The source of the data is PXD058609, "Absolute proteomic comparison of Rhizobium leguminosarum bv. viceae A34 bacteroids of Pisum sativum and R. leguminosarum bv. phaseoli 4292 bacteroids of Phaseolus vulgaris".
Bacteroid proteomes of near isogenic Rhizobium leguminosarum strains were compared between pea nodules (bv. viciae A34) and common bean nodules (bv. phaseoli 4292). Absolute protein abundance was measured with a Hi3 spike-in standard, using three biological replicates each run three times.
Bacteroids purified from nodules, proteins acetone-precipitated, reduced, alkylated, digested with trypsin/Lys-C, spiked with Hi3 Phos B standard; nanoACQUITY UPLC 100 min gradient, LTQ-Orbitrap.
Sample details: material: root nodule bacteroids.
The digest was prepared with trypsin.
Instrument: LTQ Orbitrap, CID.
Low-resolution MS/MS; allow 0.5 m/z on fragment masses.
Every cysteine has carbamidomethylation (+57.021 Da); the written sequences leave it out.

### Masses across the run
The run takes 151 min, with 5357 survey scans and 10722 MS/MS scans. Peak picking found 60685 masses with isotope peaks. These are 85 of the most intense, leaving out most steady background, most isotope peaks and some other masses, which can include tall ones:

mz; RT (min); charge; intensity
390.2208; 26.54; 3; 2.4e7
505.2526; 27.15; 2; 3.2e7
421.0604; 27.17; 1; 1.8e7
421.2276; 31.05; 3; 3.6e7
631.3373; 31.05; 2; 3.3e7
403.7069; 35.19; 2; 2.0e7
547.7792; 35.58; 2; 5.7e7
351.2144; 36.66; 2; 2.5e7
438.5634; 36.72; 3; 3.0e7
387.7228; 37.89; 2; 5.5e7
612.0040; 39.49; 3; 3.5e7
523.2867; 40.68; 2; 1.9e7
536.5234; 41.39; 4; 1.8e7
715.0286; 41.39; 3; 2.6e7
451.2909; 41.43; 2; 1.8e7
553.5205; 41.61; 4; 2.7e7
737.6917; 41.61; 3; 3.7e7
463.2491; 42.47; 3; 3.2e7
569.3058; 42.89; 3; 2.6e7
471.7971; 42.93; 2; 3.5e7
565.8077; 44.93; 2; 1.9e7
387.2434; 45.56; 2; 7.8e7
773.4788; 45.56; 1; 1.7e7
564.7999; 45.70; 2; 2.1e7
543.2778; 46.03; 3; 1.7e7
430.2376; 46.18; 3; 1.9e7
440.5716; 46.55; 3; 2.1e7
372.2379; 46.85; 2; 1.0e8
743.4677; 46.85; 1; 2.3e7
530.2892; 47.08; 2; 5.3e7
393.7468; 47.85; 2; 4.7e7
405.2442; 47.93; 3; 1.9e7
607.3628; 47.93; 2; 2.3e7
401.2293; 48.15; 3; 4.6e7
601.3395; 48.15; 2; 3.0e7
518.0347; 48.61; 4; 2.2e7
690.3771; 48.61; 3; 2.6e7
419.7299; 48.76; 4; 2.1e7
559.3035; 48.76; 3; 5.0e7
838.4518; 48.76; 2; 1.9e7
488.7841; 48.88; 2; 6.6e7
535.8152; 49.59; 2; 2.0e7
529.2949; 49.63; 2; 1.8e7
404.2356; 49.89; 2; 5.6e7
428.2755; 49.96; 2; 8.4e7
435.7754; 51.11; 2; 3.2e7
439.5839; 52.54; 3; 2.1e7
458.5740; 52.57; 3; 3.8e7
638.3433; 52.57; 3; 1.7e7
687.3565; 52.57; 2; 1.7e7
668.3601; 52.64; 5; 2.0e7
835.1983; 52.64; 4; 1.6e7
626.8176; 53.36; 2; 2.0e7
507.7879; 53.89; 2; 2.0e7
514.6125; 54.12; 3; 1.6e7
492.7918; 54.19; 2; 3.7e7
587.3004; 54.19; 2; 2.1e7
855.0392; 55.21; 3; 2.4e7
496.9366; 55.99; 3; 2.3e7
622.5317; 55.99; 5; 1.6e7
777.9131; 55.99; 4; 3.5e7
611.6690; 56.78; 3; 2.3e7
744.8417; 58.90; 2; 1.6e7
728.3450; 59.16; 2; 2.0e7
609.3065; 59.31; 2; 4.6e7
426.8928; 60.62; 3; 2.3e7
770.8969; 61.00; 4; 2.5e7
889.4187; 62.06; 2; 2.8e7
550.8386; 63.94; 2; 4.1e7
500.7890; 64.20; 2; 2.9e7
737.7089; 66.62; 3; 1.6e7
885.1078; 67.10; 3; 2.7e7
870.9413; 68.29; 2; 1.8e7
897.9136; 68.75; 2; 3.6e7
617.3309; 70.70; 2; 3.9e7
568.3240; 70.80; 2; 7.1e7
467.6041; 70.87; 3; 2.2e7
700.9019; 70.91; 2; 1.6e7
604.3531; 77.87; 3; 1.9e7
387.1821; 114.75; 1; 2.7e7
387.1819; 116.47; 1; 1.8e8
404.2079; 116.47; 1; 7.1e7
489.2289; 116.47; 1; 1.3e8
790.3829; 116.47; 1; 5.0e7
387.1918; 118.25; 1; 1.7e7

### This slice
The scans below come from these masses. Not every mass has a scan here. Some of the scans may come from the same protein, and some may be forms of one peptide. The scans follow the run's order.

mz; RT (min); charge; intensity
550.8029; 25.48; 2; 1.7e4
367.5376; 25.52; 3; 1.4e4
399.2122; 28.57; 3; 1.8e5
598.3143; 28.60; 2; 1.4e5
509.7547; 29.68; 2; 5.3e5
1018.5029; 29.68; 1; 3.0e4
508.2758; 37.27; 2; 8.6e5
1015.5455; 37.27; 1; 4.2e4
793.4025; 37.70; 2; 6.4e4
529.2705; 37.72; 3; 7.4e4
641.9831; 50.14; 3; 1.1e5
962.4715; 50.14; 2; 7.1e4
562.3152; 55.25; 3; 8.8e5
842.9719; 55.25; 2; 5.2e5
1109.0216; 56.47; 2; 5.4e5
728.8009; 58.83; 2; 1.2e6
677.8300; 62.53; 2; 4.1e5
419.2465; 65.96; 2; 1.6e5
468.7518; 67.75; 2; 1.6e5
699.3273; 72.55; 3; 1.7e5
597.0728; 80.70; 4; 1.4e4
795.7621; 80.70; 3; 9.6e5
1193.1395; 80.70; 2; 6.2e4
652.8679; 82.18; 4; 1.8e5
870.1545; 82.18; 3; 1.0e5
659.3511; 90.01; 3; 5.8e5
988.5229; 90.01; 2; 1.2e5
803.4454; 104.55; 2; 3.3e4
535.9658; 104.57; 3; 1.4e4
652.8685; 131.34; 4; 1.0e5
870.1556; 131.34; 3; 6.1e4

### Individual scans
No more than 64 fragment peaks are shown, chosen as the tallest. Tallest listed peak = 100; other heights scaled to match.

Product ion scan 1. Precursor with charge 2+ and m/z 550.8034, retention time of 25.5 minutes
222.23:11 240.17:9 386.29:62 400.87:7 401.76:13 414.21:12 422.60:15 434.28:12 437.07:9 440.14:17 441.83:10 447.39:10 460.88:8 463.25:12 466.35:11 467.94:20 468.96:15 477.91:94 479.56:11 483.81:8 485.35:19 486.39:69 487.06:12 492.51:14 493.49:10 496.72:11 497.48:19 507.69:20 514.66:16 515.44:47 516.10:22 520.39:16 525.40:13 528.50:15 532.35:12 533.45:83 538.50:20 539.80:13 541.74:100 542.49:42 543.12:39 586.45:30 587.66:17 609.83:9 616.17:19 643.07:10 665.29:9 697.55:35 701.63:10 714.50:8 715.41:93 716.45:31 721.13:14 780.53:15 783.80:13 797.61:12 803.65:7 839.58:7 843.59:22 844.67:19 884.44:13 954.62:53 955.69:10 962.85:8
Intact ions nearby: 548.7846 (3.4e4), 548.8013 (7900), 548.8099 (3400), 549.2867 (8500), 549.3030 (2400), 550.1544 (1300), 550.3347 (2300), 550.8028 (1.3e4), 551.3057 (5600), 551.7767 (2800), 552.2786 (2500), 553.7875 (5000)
Leading candidate: AGEKETVPAAK
Probability: 99%
Alternatives: nothing close
Source protein: MFS transporter (A4U53_27080, A0A179BJI0)
Annotation:
222.23 11 ?
240.17 9 b(3)-H2O
386.29 62 y(4) or b(4)
400.87 7 ?
401.76 13 ?
414.21 12 ?
422.60 15 ?
434.28 12 ?
437.07 9 ?
440.14 17 ?
441.83 10 ?
447.39 10 ?
460.88 8 ?
463.25 12 ?
466.35 11 ?
467.94 20 ?
468.96 15 ?
477.91 94 b(10)++ or y(9)-H2O++
479.56 11 ?
483.81 8 ?
485.35 19 y(5)
486.39 69 ?
487.06 12 y(9)++
492.51 14 ?
493.49 10 ?
496.72 11 ?
497.48 19 ?
507.69 20 ?
514.66 16 ?
515.44 47 y(10)++ or b(5)
516.10 22 ?
520.39 16 ?
525.40 13 ?
528.50 15 ?
532.35 12 ?
533.45 83 ?
538.50 20 ?
539.80 13 ?
541.74 100 precursor-H2O++
542.49 42 ?
543.12 39 ?
586.45 30 y(6)
587.66 17 ?
609.83 9 ?
616.17 19 ?
643.07 10 ?
665.29 9 ?
697.55 35 ?
701.63 10 ?
714.50 8 ?
715.41 93 y(7)
716.45 31 y(7) 13C
721.13 14 ?
780.53 15 ?
783.80 13 ?
797.61 12 ?
803.65 7 ?
839.58 7 ?
843.59 22 y(8)
844.67 19 ?
884.44 13 ?
954.62 53 b(10)
955.69 10 b(10) 13C
962.85 8 ?

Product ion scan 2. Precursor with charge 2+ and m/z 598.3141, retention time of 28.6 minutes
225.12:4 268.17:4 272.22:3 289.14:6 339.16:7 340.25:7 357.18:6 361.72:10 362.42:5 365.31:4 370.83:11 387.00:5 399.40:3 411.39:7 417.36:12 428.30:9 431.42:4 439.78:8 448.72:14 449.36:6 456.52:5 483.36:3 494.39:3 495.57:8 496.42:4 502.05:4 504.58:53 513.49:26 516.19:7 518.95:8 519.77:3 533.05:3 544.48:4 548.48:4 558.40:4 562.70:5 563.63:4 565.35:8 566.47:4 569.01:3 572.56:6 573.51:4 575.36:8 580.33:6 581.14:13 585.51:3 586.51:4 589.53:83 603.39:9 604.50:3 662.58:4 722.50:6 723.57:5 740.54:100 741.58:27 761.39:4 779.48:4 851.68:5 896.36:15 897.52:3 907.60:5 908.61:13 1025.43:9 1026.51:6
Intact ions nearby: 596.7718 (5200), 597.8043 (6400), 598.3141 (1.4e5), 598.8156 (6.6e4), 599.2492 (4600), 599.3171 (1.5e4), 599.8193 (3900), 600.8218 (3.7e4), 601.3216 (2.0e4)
Leading candidate: AVEGVHSVQNR
Probability: 99%
Alternatives: nothing close
Source protein: Osmotically-inducible protein OsmY (GGE16_003970, A0AAE2MMK1)
Annotation:
225.12 4 ?
268.17 4 ?
272.22 3 ?
289.14 6 y(2)
339.16 7 b(4)-H2O
340.25 7 ?
357.18 6 b(4)
361.72 10 y(6)-H2O++
362.42 5 ?
365.31 4 ?
370.83 11 y(6)++
387.00 5 ?
399.40 3 ?
411.39 7 ?
417.36 12 y(3)
428.30 9 a(5)
431.42 4 ?
439.78 8 ?
448.72 14 y(8)++
449.36 6 ?
456.52 5 ?
483.36 3 ?
494.39 3 ?
495.57 8 ?
496.42 4 ?
502.05 4 ?
504.58 53 y(9)-H2O++
513.49 26 y(9)++
516.19 7 y(4)
518.95 8 ?
519.77 3 ?
533.05 3 ?
544.48 4 ?
548.48 4 ?
558.40 4 ?
562.70 5 ?
563.63 4 ?
565.35 8 a(6)
566.47 4 ?
569.01 3 ?
572.56 6 ?
573.51 4 ?
575.36 8 b(6)-H2O
580.33 6 ?
581.14 13 ?
585.51 3 ?
586.51 4 ?
589.53 83 precursor-H2O++
603.39 9 y(5)
604.50 3 y(5) 13C
662.58 4 ?
722.50 6 y(6)-H2O
723.57 5 ?
740.54 100 y(6)
741.58 27 y(6) 13C
761.39 4 b(8)-H2O
779.48 4 b(8)
851.68 5 ?
896.36 15 y(8)
897.52 3 y(8) 13C
907.60 5 b(9)
908.61 13 ?
1025.43 9 y(9)
1026.51 6 y(9) 13C

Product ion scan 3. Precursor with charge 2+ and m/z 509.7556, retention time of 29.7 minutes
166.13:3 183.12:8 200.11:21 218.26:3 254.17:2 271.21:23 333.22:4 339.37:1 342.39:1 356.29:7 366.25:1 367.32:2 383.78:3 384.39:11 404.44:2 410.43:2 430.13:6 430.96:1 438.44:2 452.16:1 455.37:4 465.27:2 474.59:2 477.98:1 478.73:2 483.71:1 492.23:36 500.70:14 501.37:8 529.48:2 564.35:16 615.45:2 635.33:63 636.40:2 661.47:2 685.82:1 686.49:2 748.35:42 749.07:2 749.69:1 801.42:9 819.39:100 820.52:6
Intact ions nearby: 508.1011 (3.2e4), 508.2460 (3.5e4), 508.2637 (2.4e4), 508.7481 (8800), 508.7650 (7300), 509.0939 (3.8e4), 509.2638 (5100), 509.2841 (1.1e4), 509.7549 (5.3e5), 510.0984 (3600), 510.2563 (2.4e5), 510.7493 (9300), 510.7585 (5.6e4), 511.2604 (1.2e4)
Leading candidate: AQAIACADAK
Probability: 99%
Alternatives: nothing close
Source protein: Transaldolase (tal, B5ZQY2)
Annotation:
166.13 3 ?
183.12 8 b(2)-NH3
200.11 21 b(2)
218.26 3 y(2)
254.17 2 ?
271.21 23 b(3)
333.22 4 y(3)
339.37 1 ?
342.39 1 ?
356.29 7 a(4)
366.25 1 ?
367.32 2 b(4)-NH3
383.78 3 ?
384.39 11 b(4)
404.44 2 y(4)
410.43 2 ?
430.13 6 ?
430.96 1 ?
438.44 2 ?
452.16 1 ?
455.37 4 b(5)
465.27 2 ?
474.59 2 y(9)++
477.98 1 ?
478.73 2 ?
483.71 1 ?
492.23 36 ?
500.70 14 precursor-H2O++
501.37 8 ?
529.48 2 ?
564.35 16 y(5)
615.45 2 ?
635.33 63 y(6)
636.40 2 y(6) 13C
661.47 2 ?
685.82 1 ?
686.49 2 b(7)
748.35 42 y(7)
749.07 2 ?
749.69 1 ?
801.42 9 b(8)
819.39 100 y(8)
820.52 6 y(8) 13C

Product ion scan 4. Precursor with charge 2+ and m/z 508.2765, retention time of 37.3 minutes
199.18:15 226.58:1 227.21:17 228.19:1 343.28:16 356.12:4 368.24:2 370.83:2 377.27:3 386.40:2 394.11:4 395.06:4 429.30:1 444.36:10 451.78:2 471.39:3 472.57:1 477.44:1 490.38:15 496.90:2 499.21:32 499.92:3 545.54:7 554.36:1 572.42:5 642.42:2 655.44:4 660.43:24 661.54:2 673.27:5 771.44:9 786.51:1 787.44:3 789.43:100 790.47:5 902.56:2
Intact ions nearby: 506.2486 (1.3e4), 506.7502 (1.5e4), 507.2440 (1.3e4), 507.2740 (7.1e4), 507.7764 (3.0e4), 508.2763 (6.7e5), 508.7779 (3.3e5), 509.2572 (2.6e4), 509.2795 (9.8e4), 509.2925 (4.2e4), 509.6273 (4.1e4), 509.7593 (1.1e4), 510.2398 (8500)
Leading candidate: LIEDTTPAR
Probability: 99%
Alternatives: nothing close
Source protein: Beta-Casp domain family protein (DLJ82_6256, A0A2Z4YRZ5)
Annotation:
199.18 15 a(2)
226.58 1 ?
227.21 17 b(2)
228.19 1 ?
343.28 16 y(3)
356.12 4 ?
368.24 2 ?
370.83 2 ?
377.27 3 ?
386.40 2 y(7)-H2O++
394.11 4 ?
395.06 4 ?
429.30 1 ?
444.36 10 y(4)
451.78 2 ?
471.39 3 b(4)
472.57 1 ?
477.44 1 ?
490.38 15 ?
496.90 2 ?
499.21 32 precursor-H2O++
499.92 3 ?
545.54 7 ?
554.36 1 b(5)-H2O
572.42 5 b(5)
642.42 2 y(6)-H2O
655.44 4 b(6)-H2O
660.43 24 y(6)
661.54 2 y(6) 13C
673.27 5 b(6)
771.44 9 y(7)-H2O
786.51 1 ?
787.44 3 ?
789.43 100 y(7)
790.47 5 y(7) 13C
902.56 2 ?

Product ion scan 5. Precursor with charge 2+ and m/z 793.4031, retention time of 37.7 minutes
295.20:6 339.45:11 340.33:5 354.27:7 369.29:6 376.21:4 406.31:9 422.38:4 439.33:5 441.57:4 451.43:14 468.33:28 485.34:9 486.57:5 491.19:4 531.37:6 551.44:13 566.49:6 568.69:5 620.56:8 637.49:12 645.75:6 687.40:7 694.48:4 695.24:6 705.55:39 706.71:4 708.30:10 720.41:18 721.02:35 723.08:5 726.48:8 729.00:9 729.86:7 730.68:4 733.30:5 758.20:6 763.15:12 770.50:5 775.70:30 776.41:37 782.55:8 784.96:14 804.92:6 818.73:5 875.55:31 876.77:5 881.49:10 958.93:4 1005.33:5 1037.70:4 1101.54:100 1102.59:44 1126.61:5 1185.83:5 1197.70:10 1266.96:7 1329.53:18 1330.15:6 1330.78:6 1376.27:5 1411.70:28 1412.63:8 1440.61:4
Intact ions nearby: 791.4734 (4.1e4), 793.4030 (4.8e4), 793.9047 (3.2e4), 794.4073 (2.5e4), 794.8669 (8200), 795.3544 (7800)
Leading candidate: KQGGNPEAVSSAVADR
Probability: 99%
Alternatives: nothing close
Source protein: a variant or close relative of Transaldolase (tal, B5ZQY2)
Annotation:
295.20 6 ?
339.45 11 ?
340.33 5 ?
354.27 7 b(4)-NH3
369.29 6 ?
376.21 4 ?
406.31 9 ?
422.38 4 ?
439.33 5 ?
441.57 4 ?
451.43 14 ?
468.33 28 b(5)-NH3
485.34 9 b(5)
486.57 5 ?
491.19 4 ?
531.37 6 y(5)
551.44 13 y(11)++
566.49 6 ?
568.69 5 ?
620.56 8 ?
637.49 12 ?
645.75 6 ?
687.40 7 y(7)-H2O
694.48 4 b(7)-NH3
695.24 6 ?
705.55 39 y(7)
706.71 4 y(7) 13C
708.30 10 ?
720.41 18 y(15)-H2O++
721.02 35 ?
723.08 5 ?
726.48 8 ?
729.00 9 ?
729.86 7 ?
730.68 4 ?
733.30 5 ?
758.20 6 ?
763.15 12 ?
770.50 5 ?
775.70 30 ?
776.41 37 ?
782.55 8 b(8)
784.96 14 ?
804.92 6 ?
818.73 5 ?
875.55 31 y(9)
876.77 5 ?
881.49 10 b(9)
958.93 4 ?
1005.33 5 ?
1037.70 4 b(11)-H2O
1101.54 100 y(11)
1102.59 44 y(11) 13C
1126.61 5 b(12)
1185.83 5 ?
1197.70 10 y(12)-H2O or a(13)
1266.96 7 ?
1329.53 18 y(14)
1330.15 6 ?
1330.78 6 ?
1376.27 5 ?
1411.70 28 b(15)
1412.63 8 b(15) 13C
1440.61 4 ?

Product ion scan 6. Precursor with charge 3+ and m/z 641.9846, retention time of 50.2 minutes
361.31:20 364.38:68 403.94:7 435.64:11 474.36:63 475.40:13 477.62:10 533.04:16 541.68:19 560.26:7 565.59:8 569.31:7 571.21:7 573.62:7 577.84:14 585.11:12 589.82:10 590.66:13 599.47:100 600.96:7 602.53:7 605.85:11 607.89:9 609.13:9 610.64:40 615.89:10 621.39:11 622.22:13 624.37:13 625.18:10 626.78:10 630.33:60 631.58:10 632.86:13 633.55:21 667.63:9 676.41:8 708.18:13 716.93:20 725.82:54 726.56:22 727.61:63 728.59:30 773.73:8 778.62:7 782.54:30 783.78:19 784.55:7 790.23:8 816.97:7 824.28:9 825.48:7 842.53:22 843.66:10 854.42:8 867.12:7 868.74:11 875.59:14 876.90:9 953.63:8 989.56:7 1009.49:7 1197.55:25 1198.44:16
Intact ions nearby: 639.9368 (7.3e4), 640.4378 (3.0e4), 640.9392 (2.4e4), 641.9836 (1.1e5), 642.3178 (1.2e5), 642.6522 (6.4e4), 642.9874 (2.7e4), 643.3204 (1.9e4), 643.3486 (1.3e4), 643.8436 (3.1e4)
Leading candidate: STGKDYTAEEDPGVISVR
Probability: 99%
Alternatives: nothing close
Source protein: Transaldolase (tal, B5ZQY2)
Annotation:
361.31 20 y(3)
364.38 68 y(7)++
403.94 7 ?
435.64 11 ?
474.36 63 y(4)
475.40 13 y(4) 13C
477.62 10 ?
533.04 16 ?
541.68 19 ?
560.26 7 ?
565.59 8 ?
569.31 7 ?
571.21 7 ?
573.62 7 ?
577.84 14 ?
585.11 12 ?
589.82 10 ?
590.66 13 ?
599.47 100 b(11)++
600.96 7 ?
602.53 7 ?
605.85 11 ?
607.89 9 ?
609.13 9 ?
610.64 40 ?
615.89 10 ?
621.39 11 ?
622.22 13 ?
624.37 13 a(6)
625.18 10 ?
626.78 10 ?
630.33 60 y(6)
631.58 10 ?
632.86 13 ?
633.55 21 ?
667.63 9 ?
676.41 8 b(13)++
708.18 13 ?
716.93 20 b(14)-H2O++
725.82 54 b(14)++
726.56 22 ?
727.61 63 y(7)
728.59 30 y(7) 13C
773.73 8 ?
778.62 7 ?
782.54 30 b(15)++
783.78 19 ?
784.55 7 ?
790.23 8 ?
816.97 7 b(16)-H2O++
824.28 9 ?
825.48 7 ?
842.53 22 y(8)
843.66 10 y(8) 13C
854.42 8 ?
867.12 7 ?
868.74 11 y(16)++
875.59 14 b(17)++
876.90 9 ?
953.63 8 ?
989.56 7 ?
1009.49 7 ?
1197.55 25 b(11)
1198.44 16 b(11) 13C

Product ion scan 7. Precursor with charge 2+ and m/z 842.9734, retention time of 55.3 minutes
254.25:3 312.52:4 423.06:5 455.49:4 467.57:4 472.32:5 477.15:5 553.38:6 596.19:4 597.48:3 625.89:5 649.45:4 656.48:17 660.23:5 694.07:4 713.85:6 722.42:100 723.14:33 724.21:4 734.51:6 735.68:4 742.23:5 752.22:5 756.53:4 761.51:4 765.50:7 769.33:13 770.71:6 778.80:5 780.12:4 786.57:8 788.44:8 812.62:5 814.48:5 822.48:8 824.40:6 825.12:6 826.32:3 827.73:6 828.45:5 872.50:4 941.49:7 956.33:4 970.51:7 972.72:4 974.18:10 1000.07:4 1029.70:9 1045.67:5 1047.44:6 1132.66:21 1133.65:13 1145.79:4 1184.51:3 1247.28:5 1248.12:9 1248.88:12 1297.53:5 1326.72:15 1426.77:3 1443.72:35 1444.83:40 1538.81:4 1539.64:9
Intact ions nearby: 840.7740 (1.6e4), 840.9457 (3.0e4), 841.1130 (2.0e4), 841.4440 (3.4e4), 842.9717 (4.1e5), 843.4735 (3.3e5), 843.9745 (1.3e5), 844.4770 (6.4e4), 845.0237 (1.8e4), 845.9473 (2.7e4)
Leading candidate: LKPVDCTTNPSIVLK
Probability: 99%
Alternatives: nothing close
Source protein: Transaldolase (tal, B5ZQY2)
Annotation:
254.25 3 ?
312.52 4 ?
423.06 5 ?
455.49 4 ?
467.57 4 ?
472.32 5 y(4)
477.15 5 ?
553.38 6 b(5)
596.19 4 ?
597.48 3 ?
625.89 5 ?
649.45 4 ?
656.48 17 y(6)
660.23 5 ?
694.07 4 ?
713.85 6 ?
722.42 100 y(13)++
723.14 33 ?
724.21 4 ?
734.51 6 ?
735.68 4 ?
742.23 5 ?
752.22 5 ?
756.53 4 ?
761.51 4 ?
765.50 7 ?
769.33 13 ?
770.71 6 ?
778.80 5 ?
780.12 4 ?
786.57 8 y(14)++
788.44 8 ?
812.62 5 ?
814.48 5 b(7)
822.48 8 ?
824.40 6 ?
825.12 6 ?
826.32 3 ?
827.73 6 ?
828.45 5 ?
872.50 4 ?
941.49 7 ?
956.33 4 ?
970.51 7 ?
972.72 4 y(9)
974.18 10 ?
1000.07 4 ?
1029.70 9 b(9)
1045.67 5 ?
1047.44 6 ?
1132.66 21 y(10)
1133.65 13 y(10) 13C
1145.79 4 ?
1184.51 3 ?
1247.28 5 ?
1248.12 9 ?
1248.88 12 ?
1297.53 5 ?
1326.72 15 b(12)
1426.77 3 y(13)-NH3
1443.72 35 y(13)
1444.83 40 ?
1538.81 4 b(14)
1539.64 9 ?

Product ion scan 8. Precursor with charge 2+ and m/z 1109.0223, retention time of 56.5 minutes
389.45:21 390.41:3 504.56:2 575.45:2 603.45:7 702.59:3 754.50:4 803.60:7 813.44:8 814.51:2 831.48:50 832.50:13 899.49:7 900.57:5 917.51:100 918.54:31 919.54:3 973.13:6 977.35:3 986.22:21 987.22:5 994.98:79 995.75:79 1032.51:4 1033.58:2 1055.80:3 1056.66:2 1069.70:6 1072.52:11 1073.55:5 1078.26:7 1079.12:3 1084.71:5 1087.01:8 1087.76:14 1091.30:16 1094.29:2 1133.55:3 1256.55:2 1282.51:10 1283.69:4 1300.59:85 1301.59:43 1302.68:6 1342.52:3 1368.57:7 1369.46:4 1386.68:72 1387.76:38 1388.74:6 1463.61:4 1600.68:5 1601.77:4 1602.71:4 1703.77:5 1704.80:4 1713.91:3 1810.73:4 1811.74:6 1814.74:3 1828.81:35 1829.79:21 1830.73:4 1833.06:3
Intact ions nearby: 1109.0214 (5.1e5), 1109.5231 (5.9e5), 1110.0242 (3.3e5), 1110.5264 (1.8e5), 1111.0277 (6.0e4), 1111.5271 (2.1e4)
Leading candidate: DASDLDADIRTENPEEGTIR
Probability: 60%
Alternatives: nothing close
Source protein: Uncharacterized protein (B5P46_00435, A0A4Q1UH50), if the peptide is right
Annotation:
389.45 21 y(3)
390.41 3 y(3) 13C
504.56 2 ?
575.45 2 y(5)
603.45 7 ?
702.59 3 ?
754.50 4 ?
803.60 7 ?
813.44 8 ?
814.51 2 ?
831.48 50 ?
832.50 13 ?
899.49 7 ?
900.57 5 ?
917.51 100 ?
918.54 31 ?
919.54 3 ?
973.13 6 ?
977.35 3 ?
986.22 21 ?
987.22 5 ?
994.98 79 ?
995.75 79 ?
1032.51 4 ?
1033.58 2 ?
1055.80 3 ?
1056.66 2 ?
1069.70 6 ?
1072.52 11 b(10)
1073.55 5 b(10) 13C
1078.26 7 ?
1079.12 3 ?
1084.71 5 ?
1087.01 8 ?
1087.76 14 ?
1091.30 16 ?
1094.29 2 ?
1133.55 3 ?
1256.55 2 ?
1282.51 10 ?
1283.69 4 ?
1300.59 85 ?
1301.59 43 ?
1302.68 6 ?
1342.52 3 ?
1368.57 7 ?
1369.46 4 ?
1386.68 72 ?
1387.76 38 ?
1388.74 6 ?
1463.61 4 ?
1600.68 5 y(14)
1601.77 4 y(14) 13C
1602.71 4 ?
1703.77 5 ?
1704.80 4 ?
1713.91 3 ?
1810.73 4 ?
1811.74 6 b(17)-NH3
1814.74 3 ?
1828.81 35 y(16) or b(17)
1829.79 21 ?
1830.73 4 ?
1833.06 3 ?

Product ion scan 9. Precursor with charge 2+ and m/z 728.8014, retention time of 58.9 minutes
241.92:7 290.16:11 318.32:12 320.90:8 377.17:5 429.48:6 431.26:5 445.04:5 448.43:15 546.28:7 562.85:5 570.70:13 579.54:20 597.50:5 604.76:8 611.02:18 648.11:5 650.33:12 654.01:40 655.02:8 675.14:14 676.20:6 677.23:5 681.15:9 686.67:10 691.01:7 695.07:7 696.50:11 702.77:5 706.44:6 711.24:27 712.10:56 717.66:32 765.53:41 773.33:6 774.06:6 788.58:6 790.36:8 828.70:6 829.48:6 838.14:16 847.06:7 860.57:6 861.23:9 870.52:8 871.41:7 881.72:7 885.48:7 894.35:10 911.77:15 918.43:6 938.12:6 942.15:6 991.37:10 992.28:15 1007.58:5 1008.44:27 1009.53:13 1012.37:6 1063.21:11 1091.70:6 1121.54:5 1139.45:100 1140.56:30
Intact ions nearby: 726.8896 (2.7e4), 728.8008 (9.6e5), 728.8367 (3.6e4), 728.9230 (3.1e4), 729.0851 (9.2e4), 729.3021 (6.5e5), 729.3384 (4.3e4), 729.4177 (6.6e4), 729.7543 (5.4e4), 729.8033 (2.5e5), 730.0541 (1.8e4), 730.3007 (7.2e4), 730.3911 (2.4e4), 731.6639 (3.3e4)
Leading candidate: WMMNEDAMATEK
Probability: 99%
Alternatives: nothing close
Source protein: Transaldolase (tal, B5ZQY2)
Annotation:
241.92 7 ?
290.16 11 a(2)
318.32 12 b(2)
320.90 8 ?
377.17 5 y(3)
429.48 6 ?
431.26 5 ?
445.04 5 ?
448.43 15 y(4)
546.28 7 b(4)-NH3
562.85 5 ?
570.70 13 y(10)++
579.54 20 y(5)
597.50 5 ?
604.76 8 ?
611.02 18 ?
648.11 5 ?
650.33 12 y(6)
654.01 40 ?
655.02 8 ?
675.14 14 ?
676.20 6 ?
677.23 5 ?
681.15 9 ?
686.67 10 ?
691.01 7 ?
695.07 7 ?
696.50 11 ?
702.77 5 ?
706.44 6 ?
711.24 27 ?
712.10 56 ?
717.66 32 ?
765.53 41 y(7)
773.33 6 ?
774.06 6 ?
788.58 6 ?
790.36 8 b(6)-NH3
828.70 6 ?
829.48 6 ?
838.14 16 ?
847.06 7 ?
860.57 6 b(7)-H2O
861.23 9 ?
870.52 8 ?
871.41 7 ?
881.72 7 ?
885.48 7 ?
894.35 10 y(8)
911.77 15 ?
918.43 6 ?
938.12 6 ?
942.15 6 ?
991.37 10 b(8)-H2O or y(9)-NH3
992.28 15 ?
1007.58 5 ?
1008.44 27 y(9)
1009.53 13 ?
1012.37 6 ?
1063.21 11 ?
1091.70 6 ?
1121.54 5 y(10)-H2O
1139.45 100 y(10)
1140.56 30 y(10) 13C

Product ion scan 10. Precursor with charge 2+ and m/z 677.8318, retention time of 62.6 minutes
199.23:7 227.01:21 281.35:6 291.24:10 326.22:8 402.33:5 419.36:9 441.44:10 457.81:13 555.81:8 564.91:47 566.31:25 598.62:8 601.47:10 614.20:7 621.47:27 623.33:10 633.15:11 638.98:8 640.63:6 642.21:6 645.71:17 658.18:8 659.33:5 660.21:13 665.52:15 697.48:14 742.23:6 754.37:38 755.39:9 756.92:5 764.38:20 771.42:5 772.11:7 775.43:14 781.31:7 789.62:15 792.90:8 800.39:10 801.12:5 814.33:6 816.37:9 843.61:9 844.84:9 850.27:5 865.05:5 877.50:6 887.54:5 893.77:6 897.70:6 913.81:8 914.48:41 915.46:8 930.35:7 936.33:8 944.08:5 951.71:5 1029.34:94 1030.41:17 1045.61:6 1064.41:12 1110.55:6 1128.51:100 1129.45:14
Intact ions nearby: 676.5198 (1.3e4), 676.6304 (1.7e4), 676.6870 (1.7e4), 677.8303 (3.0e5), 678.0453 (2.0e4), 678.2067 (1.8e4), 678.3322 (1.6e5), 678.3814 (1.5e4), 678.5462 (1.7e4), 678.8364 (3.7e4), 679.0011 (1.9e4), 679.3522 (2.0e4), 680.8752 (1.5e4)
Leading candidate: ILVDCGMFQGSK
Probability: 99%
Alternatives: nothing close
Source protein: Beta-Casp domain family protein (DLJ82_6256, A0A2Z4YRZ5)
Annotation:
199.23 7 a(2)
227.01 21 b(2)
281.35 6 ?
291.24 10 y(3)
326.22 8 b(3)
402.33 5 y(4)-NH3
419.36 9 y(4)
441.44 10 b(4)
457.81 13 y(8)++
555.81 8 ?
564.91 47 y(10)++
566.31 25 y(5)
598.62 8 ?
601.47 10 b(5)
614.20 7 ?
621.47 27 y(11)++
623.33 10 ?
633.15 11 ?
638.98 8 ?
640.63 6 ?
642.21 6 ?
645.71 17 ?
658.18 8 b(6)
659.33 5 ?
660.21 13 ?
665.52 15 ?
697.48 14 y(6)
742.23 6 ?
754.37 38 y(7)
755.39 9 y(7) 13C
756.92 5 ?
764.38 20 ?
771.42 5 b(7)-H2O
772.11 7 ?
775.43 14 ?
781.31 7 ?
789.62 15 b(7)
792.90 8 ?
800.39 10 ?
801.12 5 ?
814.33 6 ?
816.37 9 ?
843.61 9 ?
844.84 9 ?
850.27 5 ?
865.05 5 ?
877.50 6 ?
887.54 5 ?
893.77 6 ?
897.70 6 ?
913.81 8 ?
914.48 41 y(8)
915.46 8 y(8) 13C
930.35 7 ?
936.33 8 b(8)
944.08 5 ?
951.71 5 ?
1029.34 94 y(9)
1030.41 17 y(9) 13C
1045.61 6 ?
1064.41 12 b(9)
1110.55 6 y(10)-H2O
1128.51 100 y(10)
1129.45 14 y(10) 13C

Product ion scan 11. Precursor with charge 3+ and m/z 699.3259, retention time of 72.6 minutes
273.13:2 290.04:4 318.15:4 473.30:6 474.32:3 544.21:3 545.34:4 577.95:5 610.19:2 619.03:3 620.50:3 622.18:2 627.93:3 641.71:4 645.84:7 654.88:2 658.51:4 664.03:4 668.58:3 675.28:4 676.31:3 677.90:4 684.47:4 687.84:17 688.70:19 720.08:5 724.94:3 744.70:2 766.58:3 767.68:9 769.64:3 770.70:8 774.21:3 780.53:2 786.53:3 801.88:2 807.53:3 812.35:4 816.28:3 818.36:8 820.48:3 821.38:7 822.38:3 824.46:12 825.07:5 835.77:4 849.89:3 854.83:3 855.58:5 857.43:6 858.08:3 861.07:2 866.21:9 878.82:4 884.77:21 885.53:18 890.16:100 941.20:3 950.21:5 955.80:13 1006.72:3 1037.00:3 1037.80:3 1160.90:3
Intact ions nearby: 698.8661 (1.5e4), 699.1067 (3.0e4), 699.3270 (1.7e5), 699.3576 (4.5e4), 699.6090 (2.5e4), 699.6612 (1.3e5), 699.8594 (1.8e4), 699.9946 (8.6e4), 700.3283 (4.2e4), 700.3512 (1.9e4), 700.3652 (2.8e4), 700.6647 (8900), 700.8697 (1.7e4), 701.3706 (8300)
Leading candidate: WMMNEDAMATEKLAEGIR
Probability: 99%
Alternatives: nothing close
Source protein: Transaldolase (tal, B5ZQY2)
Annotation:
273.13 2 ?
290.04 4 ?
318.15 4 b(2)
473.30 6 ?
474.32 3 ?
544.21 3 ?
545.34 4 y(5)
577.95 5 ?
610.19 2 ?
619.03 3 ?
620.50 3 ?
622.18 2 ?
627.93 3 ?
641.71 4 ?
645.84 7 ?
654.88 2 ?
658.51 4 y(6)
664.03 4 ?
668.58 3 ?
675.28 4 ?
676.31 3 ?
677.90 4 ?
684.47 4 ?
687.84 17 ?
688.70 19 ?
720.08 5 ?
724.94 3 ?
744.70 2 ?
766.58 3 ?
767.68 9 y(14)++
769.64 3 ?
770.70 8 ?
774.21 3 ?
780.53 2 ?
786.53 3 y(7)
801.88 2 ?
807.53 3 ?
812.35 4 ?
816.28 3 ?
818.36 8 ?
820.48 3 ?
821.38 7 ?
822.38 3 ?
824.46 12 y(15)++
825.07 5 ?
835.77 4 ?
849.89 3 ?
854.83 3 ?
855.58 5 ?
857.43 6 ?
858.08 3 ?
861.07 2 ?
866.21 9 ?
878.82 4 ?
884.77 21 ?
885.53 18 ?
890.16 100 y(16)++
941.20 3 ?
950.21 5 ?
955.80 13 y(17)++
1006.72 3 ?
1037.00 3 ?
1037.80 3 ?
1160.90 3 ?

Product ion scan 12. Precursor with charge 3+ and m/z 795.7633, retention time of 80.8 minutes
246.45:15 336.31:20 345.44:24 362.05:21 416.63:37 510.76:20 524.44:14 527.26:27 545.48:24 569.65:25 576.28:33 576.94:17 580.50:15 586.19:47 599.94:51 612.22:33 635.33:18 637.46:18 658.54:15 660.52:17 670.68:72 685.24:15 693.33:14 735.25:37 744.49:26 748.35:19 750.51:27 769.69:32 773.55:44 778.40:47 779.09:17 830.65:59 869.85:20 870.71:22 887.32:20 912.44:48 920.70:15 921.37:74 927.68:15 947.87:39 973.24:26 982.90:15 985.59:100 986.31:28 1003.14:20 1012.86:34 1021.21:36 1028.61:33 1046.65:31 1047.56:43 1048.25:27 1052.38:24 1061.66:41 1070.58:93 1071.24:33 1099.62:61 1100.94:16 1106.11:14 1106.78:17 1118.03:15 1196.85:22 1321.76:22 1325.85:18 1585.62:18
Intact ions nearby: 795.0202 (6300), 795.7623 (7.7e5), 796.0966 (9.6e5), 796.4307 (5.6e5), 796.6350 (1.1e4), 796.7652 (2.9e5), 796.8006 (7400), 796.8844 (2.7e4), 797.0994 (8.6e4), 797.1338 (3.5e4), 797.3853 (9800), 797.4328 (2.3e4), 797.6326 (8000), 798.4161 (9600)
Leading candidate: LDQLREITTVVADTGDIEAVAR
Probability: 99%
Alternatives: nothing close
Source protein: Transaldolase (tal, B5ZQY2)
Annotation:
246.45 15 y(2)
336.31 20 ?
345.44 24 y(3)
362.05 21 ?
416.63 37 ?
510.76 20 ?
524.44 14 ?
527.26 27 ?
545.48 24 y(5)
569.65 25 ?
576.28 33 ?
576.94 17 ?
580.50 15 ?
586.19 47 ?
599.94 51 ?
612.22 33 ?
635.33 18 b(11)++
637.46 18 ?
658.54 15 y(6)
660.52 17 ?
670.68 72 b(12)++
685.24 15 ?
693.33 14 ?
735.25 37 ?
744.49 26 ?
748.35 19 ?
750.51 27 y(15)-H2O++
769.69 32 b(14)-H2O++
773.55 44 y(7)
778.40 47 b(14)++
779.09 17 ?
830.65 59 y(8)
869.85 20 ?
870.71 22 ?
887.32 20 ?
912.44 48 ?
920.70 15 ?
921.37 74 b(17)++
927.68 15 ?
947.87 39 ?
973.24 26 ?
982.90 15 ?
985.59 100 b(18)++
986.31 28 ?
1003.14 20 ?
1012.86 34 ?
1021.21 36 b(19)++
1028.61 33 ?
1046.65 31 y(10)
1047.56 43 ?
1048.25 27 ?
1052.38 24 ?
1061.66 41 b(20)-H2O++
1070.58 93 b(20)++ or b(9)
1071.24 33 ?
1099.62 61 ?
1100.94 16 ?
1106.11 14 b(21)++
1106.78 17 ?
1118.03 15 ?
1196.85 22 ?
1321.76 22 b(12)-H2O
1325.85 18 ?
1585.62 18 ?

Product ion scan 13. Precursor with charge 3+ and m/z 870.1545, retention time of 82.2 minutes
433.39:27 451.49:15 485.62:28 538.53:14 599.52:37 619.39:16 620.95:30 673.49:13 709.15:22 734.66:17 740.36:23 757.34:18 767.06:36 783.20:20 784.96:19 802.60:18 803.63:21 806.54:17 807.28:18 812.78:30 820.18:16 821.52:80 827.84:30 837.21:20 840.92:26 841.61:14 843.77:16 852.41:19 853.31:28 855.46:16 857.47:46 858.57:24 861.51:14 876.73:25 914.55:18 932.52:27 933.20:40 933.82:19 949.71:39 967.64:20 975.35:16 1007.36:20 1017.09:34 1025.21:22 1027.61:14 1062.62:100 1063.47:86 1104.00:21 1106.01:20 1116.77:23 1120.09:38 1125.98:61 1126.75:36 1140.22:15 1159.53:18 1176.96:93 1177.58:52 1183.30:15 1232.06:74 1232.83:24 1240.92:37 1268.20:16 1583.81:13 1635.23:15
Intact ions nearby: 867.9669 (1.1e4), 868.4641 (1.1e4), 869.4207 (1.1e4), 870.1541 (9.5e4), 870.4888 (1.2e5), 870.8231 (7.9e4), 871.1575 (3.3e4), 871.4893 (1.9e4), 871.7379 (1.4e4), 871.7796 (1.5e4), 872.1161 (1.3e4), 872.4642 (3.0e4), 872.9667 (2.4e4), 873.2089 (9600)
Leading candidate: KQGGNPEAVSSAVADRLAISVGAALVK
Probability: 90%
Alternatives: nothing close
Source protein: a variant or close relative of Transaldolase (tal, B5ZQY2)
Annotation:
433.39 27 ?
451.49 15 ?
485.62 28 ?
538.53 14 ?
599.52 37 y(12)++
619.39 16 ?
620.95 30 ?
673.49 13 ?
709.15 22 y(22)+++
734.66 17 ?
740.36 23 ?
757.34 18 ?
767.06 36 ?
783.20 20 ?
784.96 19 ?
802.60 18 ?
803.63 21 ?
806.54 17 ?
807.28 18 ?
812.78 30 ?
820.18 16 ?
821.52 80 ?
827.84 30 y(26)+++
837.21 20 ?
840.92 26 ?
841.61 14 ?
843.77 16 ?
852.41 19 ?
853.31 28 ?
855.46 16 ?
857.47 46 y(9)
858.57 24 y(9) 13C
861.51 14 ?
876.73 25 b(18)++
914.55 18 ?
932.52 27 ?
933.20 40 b(19)++
933.82 19 ?
949.71 39 y(20)++
967.64 20 b(20)-H2O++
975.35 16 ?
1007.36 20 ?
1017.09 34 ?
1025.21 22 ?
1027.61 14 ?
1062.62 100 y(22)++
1063.47 86 ?
1104.00 21 ?
1106.01 20 ?
1116.77 23 b(24)-H2O++
1120.09 38 y(23)++
1125.98 61 b(24)++
1126.75 36 ?
1140.22 15 ?
1159.53 18 ?
1176.96 93 y(25)++
1177.58 52 ?
1183.30 15 ?
1232.06 74 b(26)++
1232.83 24 ?
1240.92 37 y(26)++
1268.20 16 ?
1583.81 13 ?
1635.23 15 ?

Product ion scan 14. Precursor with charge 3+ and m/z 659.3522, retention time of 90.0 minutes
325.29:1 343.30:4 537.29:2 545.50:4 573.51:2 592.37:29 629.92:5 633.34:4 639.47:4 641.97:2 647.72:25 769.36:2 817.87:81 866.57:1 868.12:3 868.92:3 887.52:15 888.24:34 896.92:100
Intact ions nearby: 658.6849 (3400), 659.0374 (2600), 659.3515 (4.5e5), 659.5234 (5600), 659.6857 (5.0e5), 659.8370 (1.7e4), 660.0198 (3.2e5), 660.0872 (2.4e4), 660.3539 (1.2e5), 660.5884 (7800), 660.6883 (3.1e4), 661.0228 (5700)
Leading candidate: ALGTPMFADAIKEAVAWGK
Probability: 90%
Alternatives: nothing close
Source protein: Transaldolase (tal, B5ZQY2)
Annotation:
325.29 1 ?
343.30 4 b(4)
537.29 2 ?
545.50 4 ?
573.51 2 ?
592.37 29 y(17)-H2O+++ or y(17)-NH3+++
629.92 5 y(12)++
633.34 4 ?
639.47 4 ?
641.97 2 ?
647.72 25 ?
769.36 2 ?
817.87 81 y(15)++
866.57 1 ?
868.12 3 y(16)++
868.92 3 ?
887.52 15 ?
888.24 34 y(8)
896.92 100 y(17)++

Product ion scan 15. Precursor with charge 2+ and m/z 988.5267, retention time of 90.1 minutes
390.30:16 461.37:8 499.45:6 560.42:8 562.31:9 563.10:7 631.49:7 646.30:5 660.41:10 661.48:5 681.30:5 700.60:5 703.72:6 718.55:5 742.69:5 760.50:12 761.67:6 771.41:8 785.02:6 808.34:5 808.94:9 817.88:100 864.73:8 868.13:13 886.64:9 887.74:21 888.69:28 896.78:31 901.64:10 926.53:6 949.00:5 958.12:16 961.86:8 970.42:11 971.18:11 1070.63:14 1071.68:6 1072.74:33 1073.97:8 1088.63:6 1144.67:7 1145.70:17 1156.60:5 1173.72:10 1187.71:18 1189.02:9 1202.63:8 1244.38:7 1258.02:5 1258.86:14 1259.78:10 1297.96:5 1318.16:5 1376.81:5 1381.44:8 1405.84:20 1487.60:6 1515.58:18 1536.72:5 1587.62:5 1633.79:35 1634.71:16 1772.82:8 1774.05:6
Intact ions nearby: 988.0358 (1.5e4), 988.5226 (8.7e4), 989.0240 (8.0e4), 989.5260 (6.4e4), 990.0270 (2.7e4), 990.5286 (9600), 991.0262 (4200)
The same neutral mass as scan 14, at another charge and at about the same time. Shared peaks include scan 14's y(8), y(15)++, y(16)++ and y(17)++.
Leading candidate: ALGTPMFADAIKEAVAWGK
Probability: 99%
Alternatives: nothing close
Source protein: Transaldolase (tal, B5ZQY2)
Annotation:
390.30 16 y(3)
461.37 8 y(4)
499.45 6 ?
560.42 8 y(5)
562.31 9 ?
563.10 7 ?
631.49 7 y(6)
646.30 5 ?
660.41 10 ?
661.48 5 ?
681.30 5 ?
700.60 5 ?
703.72 6 ?
718.55 5 b(7)
742.69 5 ?
760.50 12 y(7)
761.67 6 y(7) 13C
771.41 8 b(8)-H2O
785.02 6 ?
808.34 5 ?
808.94 9 ?
817.88 100 y(15)++
864.73 8 ?
868.13 13 y(16)++
886.64 9 b(9)-H2O
887.74 21 y(17)-H2O++
888.69 28 y(8)
896.78 31 y(17)++
901.64 10 ?
926.53 6 ?
949.00 5 ?
958.12 16 ?
961.86 8 ?
970.42 11 ?
971.18 11 ?
1070.63 14 b(11)-H2O
1071.68 6 b(11)-H2O 13C
1072.74 33 y(10)
1073.97 8 ?
1088.63 6 b(11)
1144.67 7 ?
1145.70 17 ?
1156.60 5 ?
1173.72 10 ?
1187.71 18 y(11)
1189.02 9 ?
1202.63 8 ?
1244.38 7 ?
1258.02 5 ?
1258.86 14 y(12)
1259.78 10 y(12) 13C
1297.96 5 ?
1318.16 5 ?
1376.81 5 ?
1381.44 8 ?
1405.84 20 y(13)
1487.60 6 ?
1515.58 18 ?
1536.72 5 ?
1587.62 5 ?
1633.79 35 y(15)
1634.71 16 y(15) 13C
1772.82 8 ?
1774.05 6 ?

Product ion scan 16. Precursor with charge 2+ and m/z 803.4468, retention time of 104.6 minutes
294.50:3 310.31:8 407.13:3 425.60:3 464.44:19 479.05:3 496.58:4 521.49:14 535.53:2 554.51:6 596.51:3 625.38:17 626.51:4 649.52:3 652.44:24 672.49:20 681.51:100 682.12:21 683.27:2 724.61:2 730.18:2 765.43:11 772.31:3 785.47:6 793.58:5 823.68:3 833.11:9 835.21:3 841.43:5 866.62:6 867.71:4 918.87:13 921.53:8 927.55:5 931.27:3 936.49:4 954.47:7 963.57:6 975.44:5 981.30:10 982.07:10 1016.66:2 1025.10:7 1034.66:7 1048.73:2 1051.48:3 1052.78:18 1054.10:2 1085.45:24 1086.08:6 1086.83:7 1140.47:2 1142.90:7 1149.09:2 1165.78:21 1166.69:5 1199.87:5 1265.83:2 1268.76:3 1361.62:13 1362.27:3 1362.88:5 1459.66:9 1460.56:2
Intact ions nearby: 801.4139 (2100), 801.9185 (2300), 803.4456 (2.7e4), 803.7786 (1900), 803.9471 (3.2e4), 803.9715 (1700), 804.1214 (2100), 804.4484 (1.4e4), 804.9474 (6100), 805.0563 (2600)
Leading candidate: MLPVLADTLMGGLFK
Probability: 99%
Alternatives: nothing close
Source protein: DUF937 domain-containing protein (DLJ82_3836, A0A2Z4YJ80)
Annotation:
294.50 3 ?
310.31 8 ?
407.13 3 y(3)
425.60 3 ?
464.44 19 y(4)
479.05 3 ?
496.58 4 ?
521.49 14 y(5)
535.53 2 ?
554.51 6 b(5)
596.51 3 ?
625.38 17 b(6)
626.51 4 b(6) 13C
649.52 3 ?
652.44 24 y(6)
672.49 20 y(13)-H2O++
681.51 100 y(13)++
682.12 21 ?
683.27 2 ?
724.61 2 ?
730.18 2 ?
765.43 11 y(7)
772.31 3 ?
785.47 6 ?
793.58 5 ?
823.68 3 ?
833.11 9 ?
835.21 3 ?
841.43 5 b(8)
866.62 6 y(8)
867.71 4 y(8) 13C
918.87 13 ?
921.53 8 ?
927.55 5 ?
931.27 3 ?
936.49 4 b(9)-H2O
954.47 7 b(9)
963.57 6 y(9)-H2O
975.44 5 ?
981.30 10 y(9)
982.07 10 ?
1016.66 2 ?
1025.10 7 ?
1034.66 7 y(10)-H2O
1048.73 2 ?
1051.48 3 ?
1052.78 18 y(10)
1054.10 2 ?
1085.45 24 b(10)
1086.08 6 ?
1086.83 7 ?
1140.47 2 ?
1142.90 7 ?
1149.09 2 ?
1165.78 21 y(11)
1166.69 5 y(11) 13C
1199.87 5 ?
1265.83 2 ?
1268.76 3 ?
1361.62 13 y(13)
1362.27 3 ?
1362.88 5 ?
1459.66 9 b(14)
1460.56 2 b(14) 13C

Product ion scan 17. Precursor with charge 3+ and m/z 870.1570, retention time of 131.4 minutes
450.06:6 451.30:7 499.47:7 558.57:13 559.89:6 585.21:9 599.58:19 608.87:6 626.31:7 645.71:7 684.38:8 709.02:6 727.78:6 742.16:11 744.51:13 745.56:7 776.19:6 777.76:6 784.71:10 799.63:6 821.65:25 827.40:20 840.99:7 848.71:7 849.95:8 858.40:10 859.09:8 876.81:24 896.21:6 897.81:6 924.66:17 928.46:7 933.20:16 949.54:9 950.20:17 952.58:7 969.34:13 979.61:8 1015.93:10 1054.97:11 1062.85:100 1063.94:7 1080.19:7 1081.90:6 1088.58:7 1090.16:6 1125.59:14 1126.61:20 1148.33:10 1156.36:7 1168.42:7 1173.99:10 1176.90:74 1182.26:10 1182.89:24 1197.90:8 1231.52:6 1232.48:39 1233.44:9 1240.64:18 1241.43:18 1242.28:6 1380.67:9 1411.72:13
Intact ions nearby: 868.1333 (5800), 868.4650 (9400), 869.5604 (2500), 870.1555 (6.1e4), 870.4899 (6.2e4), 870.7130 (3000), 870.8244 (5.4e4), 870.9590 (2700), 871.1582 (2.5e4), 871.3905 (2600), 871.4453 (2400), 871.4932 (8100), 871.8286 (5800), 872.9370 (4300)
The same precursor as scan 13, but 49 min later. The peaks in common include that scan's b(18)++, b(19)++, b(24)++, y(12)++, y(20)++, y(22)++, y(25)++ and y(26)++.
Leading candidate: KQGGNPEAVSSAVADRLAISVGAALVK
Probability: 99%
Alternatives: nothing close
Source protein: a variant or close relative of Transaldolase (tal, B5ZQY2)
Annotation:
450.06 6 ?
451.30 7 ?
499.47 7 ?
558.57 13 y(6)
559.89 6 ?
585.21 9 ?
599.58 19 y(12)++
608.87 6 ?
626.31 7 ?
645.71 7 ?
684.38 8 ?
709.02 6 ?
727.78 6 ?
742.16 11 y(15)++
744.51 13 y(8)
745.56 7 y(8) 13C
776.19 6 ?
777.76 6 y(16)++
784.71 10 b(16)++
799.63 6 ?
821.65 25 ?
827.40 20 ?
840.99 7 b(17)++
848.71 7 ?
849.95 8 ?
858.40 10 ?
859.09 8 ?
876.81 24 b(18)++
896.21 6 ?
897.81 6 ?
924.66 17 ?
928.46 7 y(10)
933.20 16 b(19)++
949.54 9 y(20)++
950.20 17 ?
952.58 7 ?
969.34 13 ?
979.61 8 ?
1015.93 10 ?
1054.97 11 b(22)++
1062.85 100 y(22)++
1063.94 7 ?
1080.19 7 ?
1081.90 6 ?
1088.58 7 ?
1090.16 6 b(23)++
1125.59 14 b(24)++
1126.61 20 b(12)
1148.33 10 y(24)++
1156.36 7 ?
1168.42 7 ?
1173.99 10 ?
1176.90 74 y(25)++
1182.26 10 b(25)++
1182.89 24 ?
1197.90 8 y(12)
1231.52 6 ?
1232.48 39 ?
1233.44 9 ?
1240.64 18 y(26)++
1241.43 18 ?
1242.28 6 ?
1380.67 9 ?
1411.72 13 b(15)

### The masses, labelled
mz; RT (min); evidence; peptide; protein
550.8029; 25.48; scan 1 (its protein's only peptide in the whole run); AGEKETVPAAK; MFS transporter (A0A179BJI0) (rests on one peptide)
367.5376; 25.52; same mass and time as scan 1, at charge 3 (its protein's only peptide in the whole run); AGEKETVPAAK; MFS transporter (A0A179BJI0) (rests on one peptide)
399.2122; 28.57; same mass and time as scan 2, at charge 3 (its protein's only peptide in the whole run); AVEGVHSVQNR; Osmotically-inducible protein OsmY (A0AAE2MMK1) (rests on one peptide)
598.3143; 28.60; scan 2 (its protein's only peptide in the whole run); AVEGVHSVQNR; Osmotically-inducible protein OsmY (A0AAE2MMK1) (rests on one peptide)
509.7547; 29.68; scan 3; AQAIACADAK; tal
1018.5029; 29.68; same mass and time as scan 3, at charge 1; AQAIACADAK; tal
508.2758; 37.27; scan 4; LIEDTTPAR; Beta-Casp domain family protein (A0A2Z4YRZ5)
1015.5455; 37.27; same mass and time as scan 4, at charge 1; LIEDTTPAR; Beta-Casp domain family protein (A0A2Z4YRZ5)
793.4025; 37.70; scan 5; KQGGNPEAVSSAVADR; a variant or close relative of tal
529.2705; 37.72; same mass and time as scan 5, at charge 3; KQGGNPEAVSSAVADR; a variant or close relative of tal
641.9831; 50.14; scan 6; STGKDYTAEEDPGVISVR; tal
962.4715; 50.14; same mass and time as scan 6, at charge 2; STGKDYTAEEDPGVISVR; tal
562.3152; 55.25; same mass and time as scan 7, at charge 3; LKPVDCTTNPSIVLK; tal
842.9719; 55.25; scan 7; LKPVDCTTNPSIVLK; tal
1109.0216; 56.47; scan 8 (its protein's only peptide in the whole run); DASDLDADIRTENPEEGTIR (uncertain); Uncharacterized protein (A0A4Q1UH50), if the peptide is right (rests on one peptide)
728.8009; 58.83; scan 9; WMMNEDAMATEK; tal
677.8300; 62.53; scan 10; ILVDCGMFQGSK; Beta-Casp domain family protein (A0A2Z4YRZ5)
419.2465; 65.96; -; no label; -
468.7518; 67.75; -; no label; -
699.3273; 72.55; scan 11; WMMNEDAMATEKLAEGIR; tal
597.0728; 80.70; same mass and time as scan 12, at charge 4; LDQLREITTVVADTGDIEAVAR; tal
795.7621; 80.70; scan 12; LDQLREITTVVADTGDIEAVAR; tal
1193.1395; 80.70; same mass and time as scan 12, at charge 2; LDQLREITTVVADTGDIEAVAR; tal
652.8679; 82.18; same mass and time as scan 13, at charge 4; KQGGNPEAVSSAVADRLAISVGAALVK; a variant or close relative of tal
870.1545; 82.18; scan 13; KQGGNPEAVSSAVADRLAISVGAALVK; a variant or close relative of tal
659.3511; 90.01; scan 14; ALGTPMFADAIKEAVAWGK; tal
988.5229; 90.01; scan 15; ALGTPMFADAIKEAVAWGK; tal
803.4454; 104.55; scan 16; MLPVLADTLMGGLFK; DUF937 domain-containing protein (A0A2Z4YJ80)
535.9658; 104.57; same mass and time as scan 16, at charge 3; MLPVLADTLMGGLFK; DUF937 domain-containing protein (A0A2Z4YJ80)
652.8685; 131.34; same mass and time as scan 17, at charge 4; KQGGNPEAVSSAVADRLAISVGAALVK; a variant or close relative of tal
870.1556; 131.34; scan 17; KQGGNPEAVSSAVADRLAISVGAALVK; a variant or close relative of tal

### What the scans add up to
- Scans 3, 5, 6, 7, 9, 11, 12, 13, 14, 15 and 17: 9 peptides of Transaldolase (tal, B5ZQY2) or of its close relatives.
- Scans 4 and 10: 2 peptides of Beta-Casp domain family protein (DLJ82_6256, A0A2Z4YRZ5). These scans cover residues 29-40 and 470-478 of its 544 residues.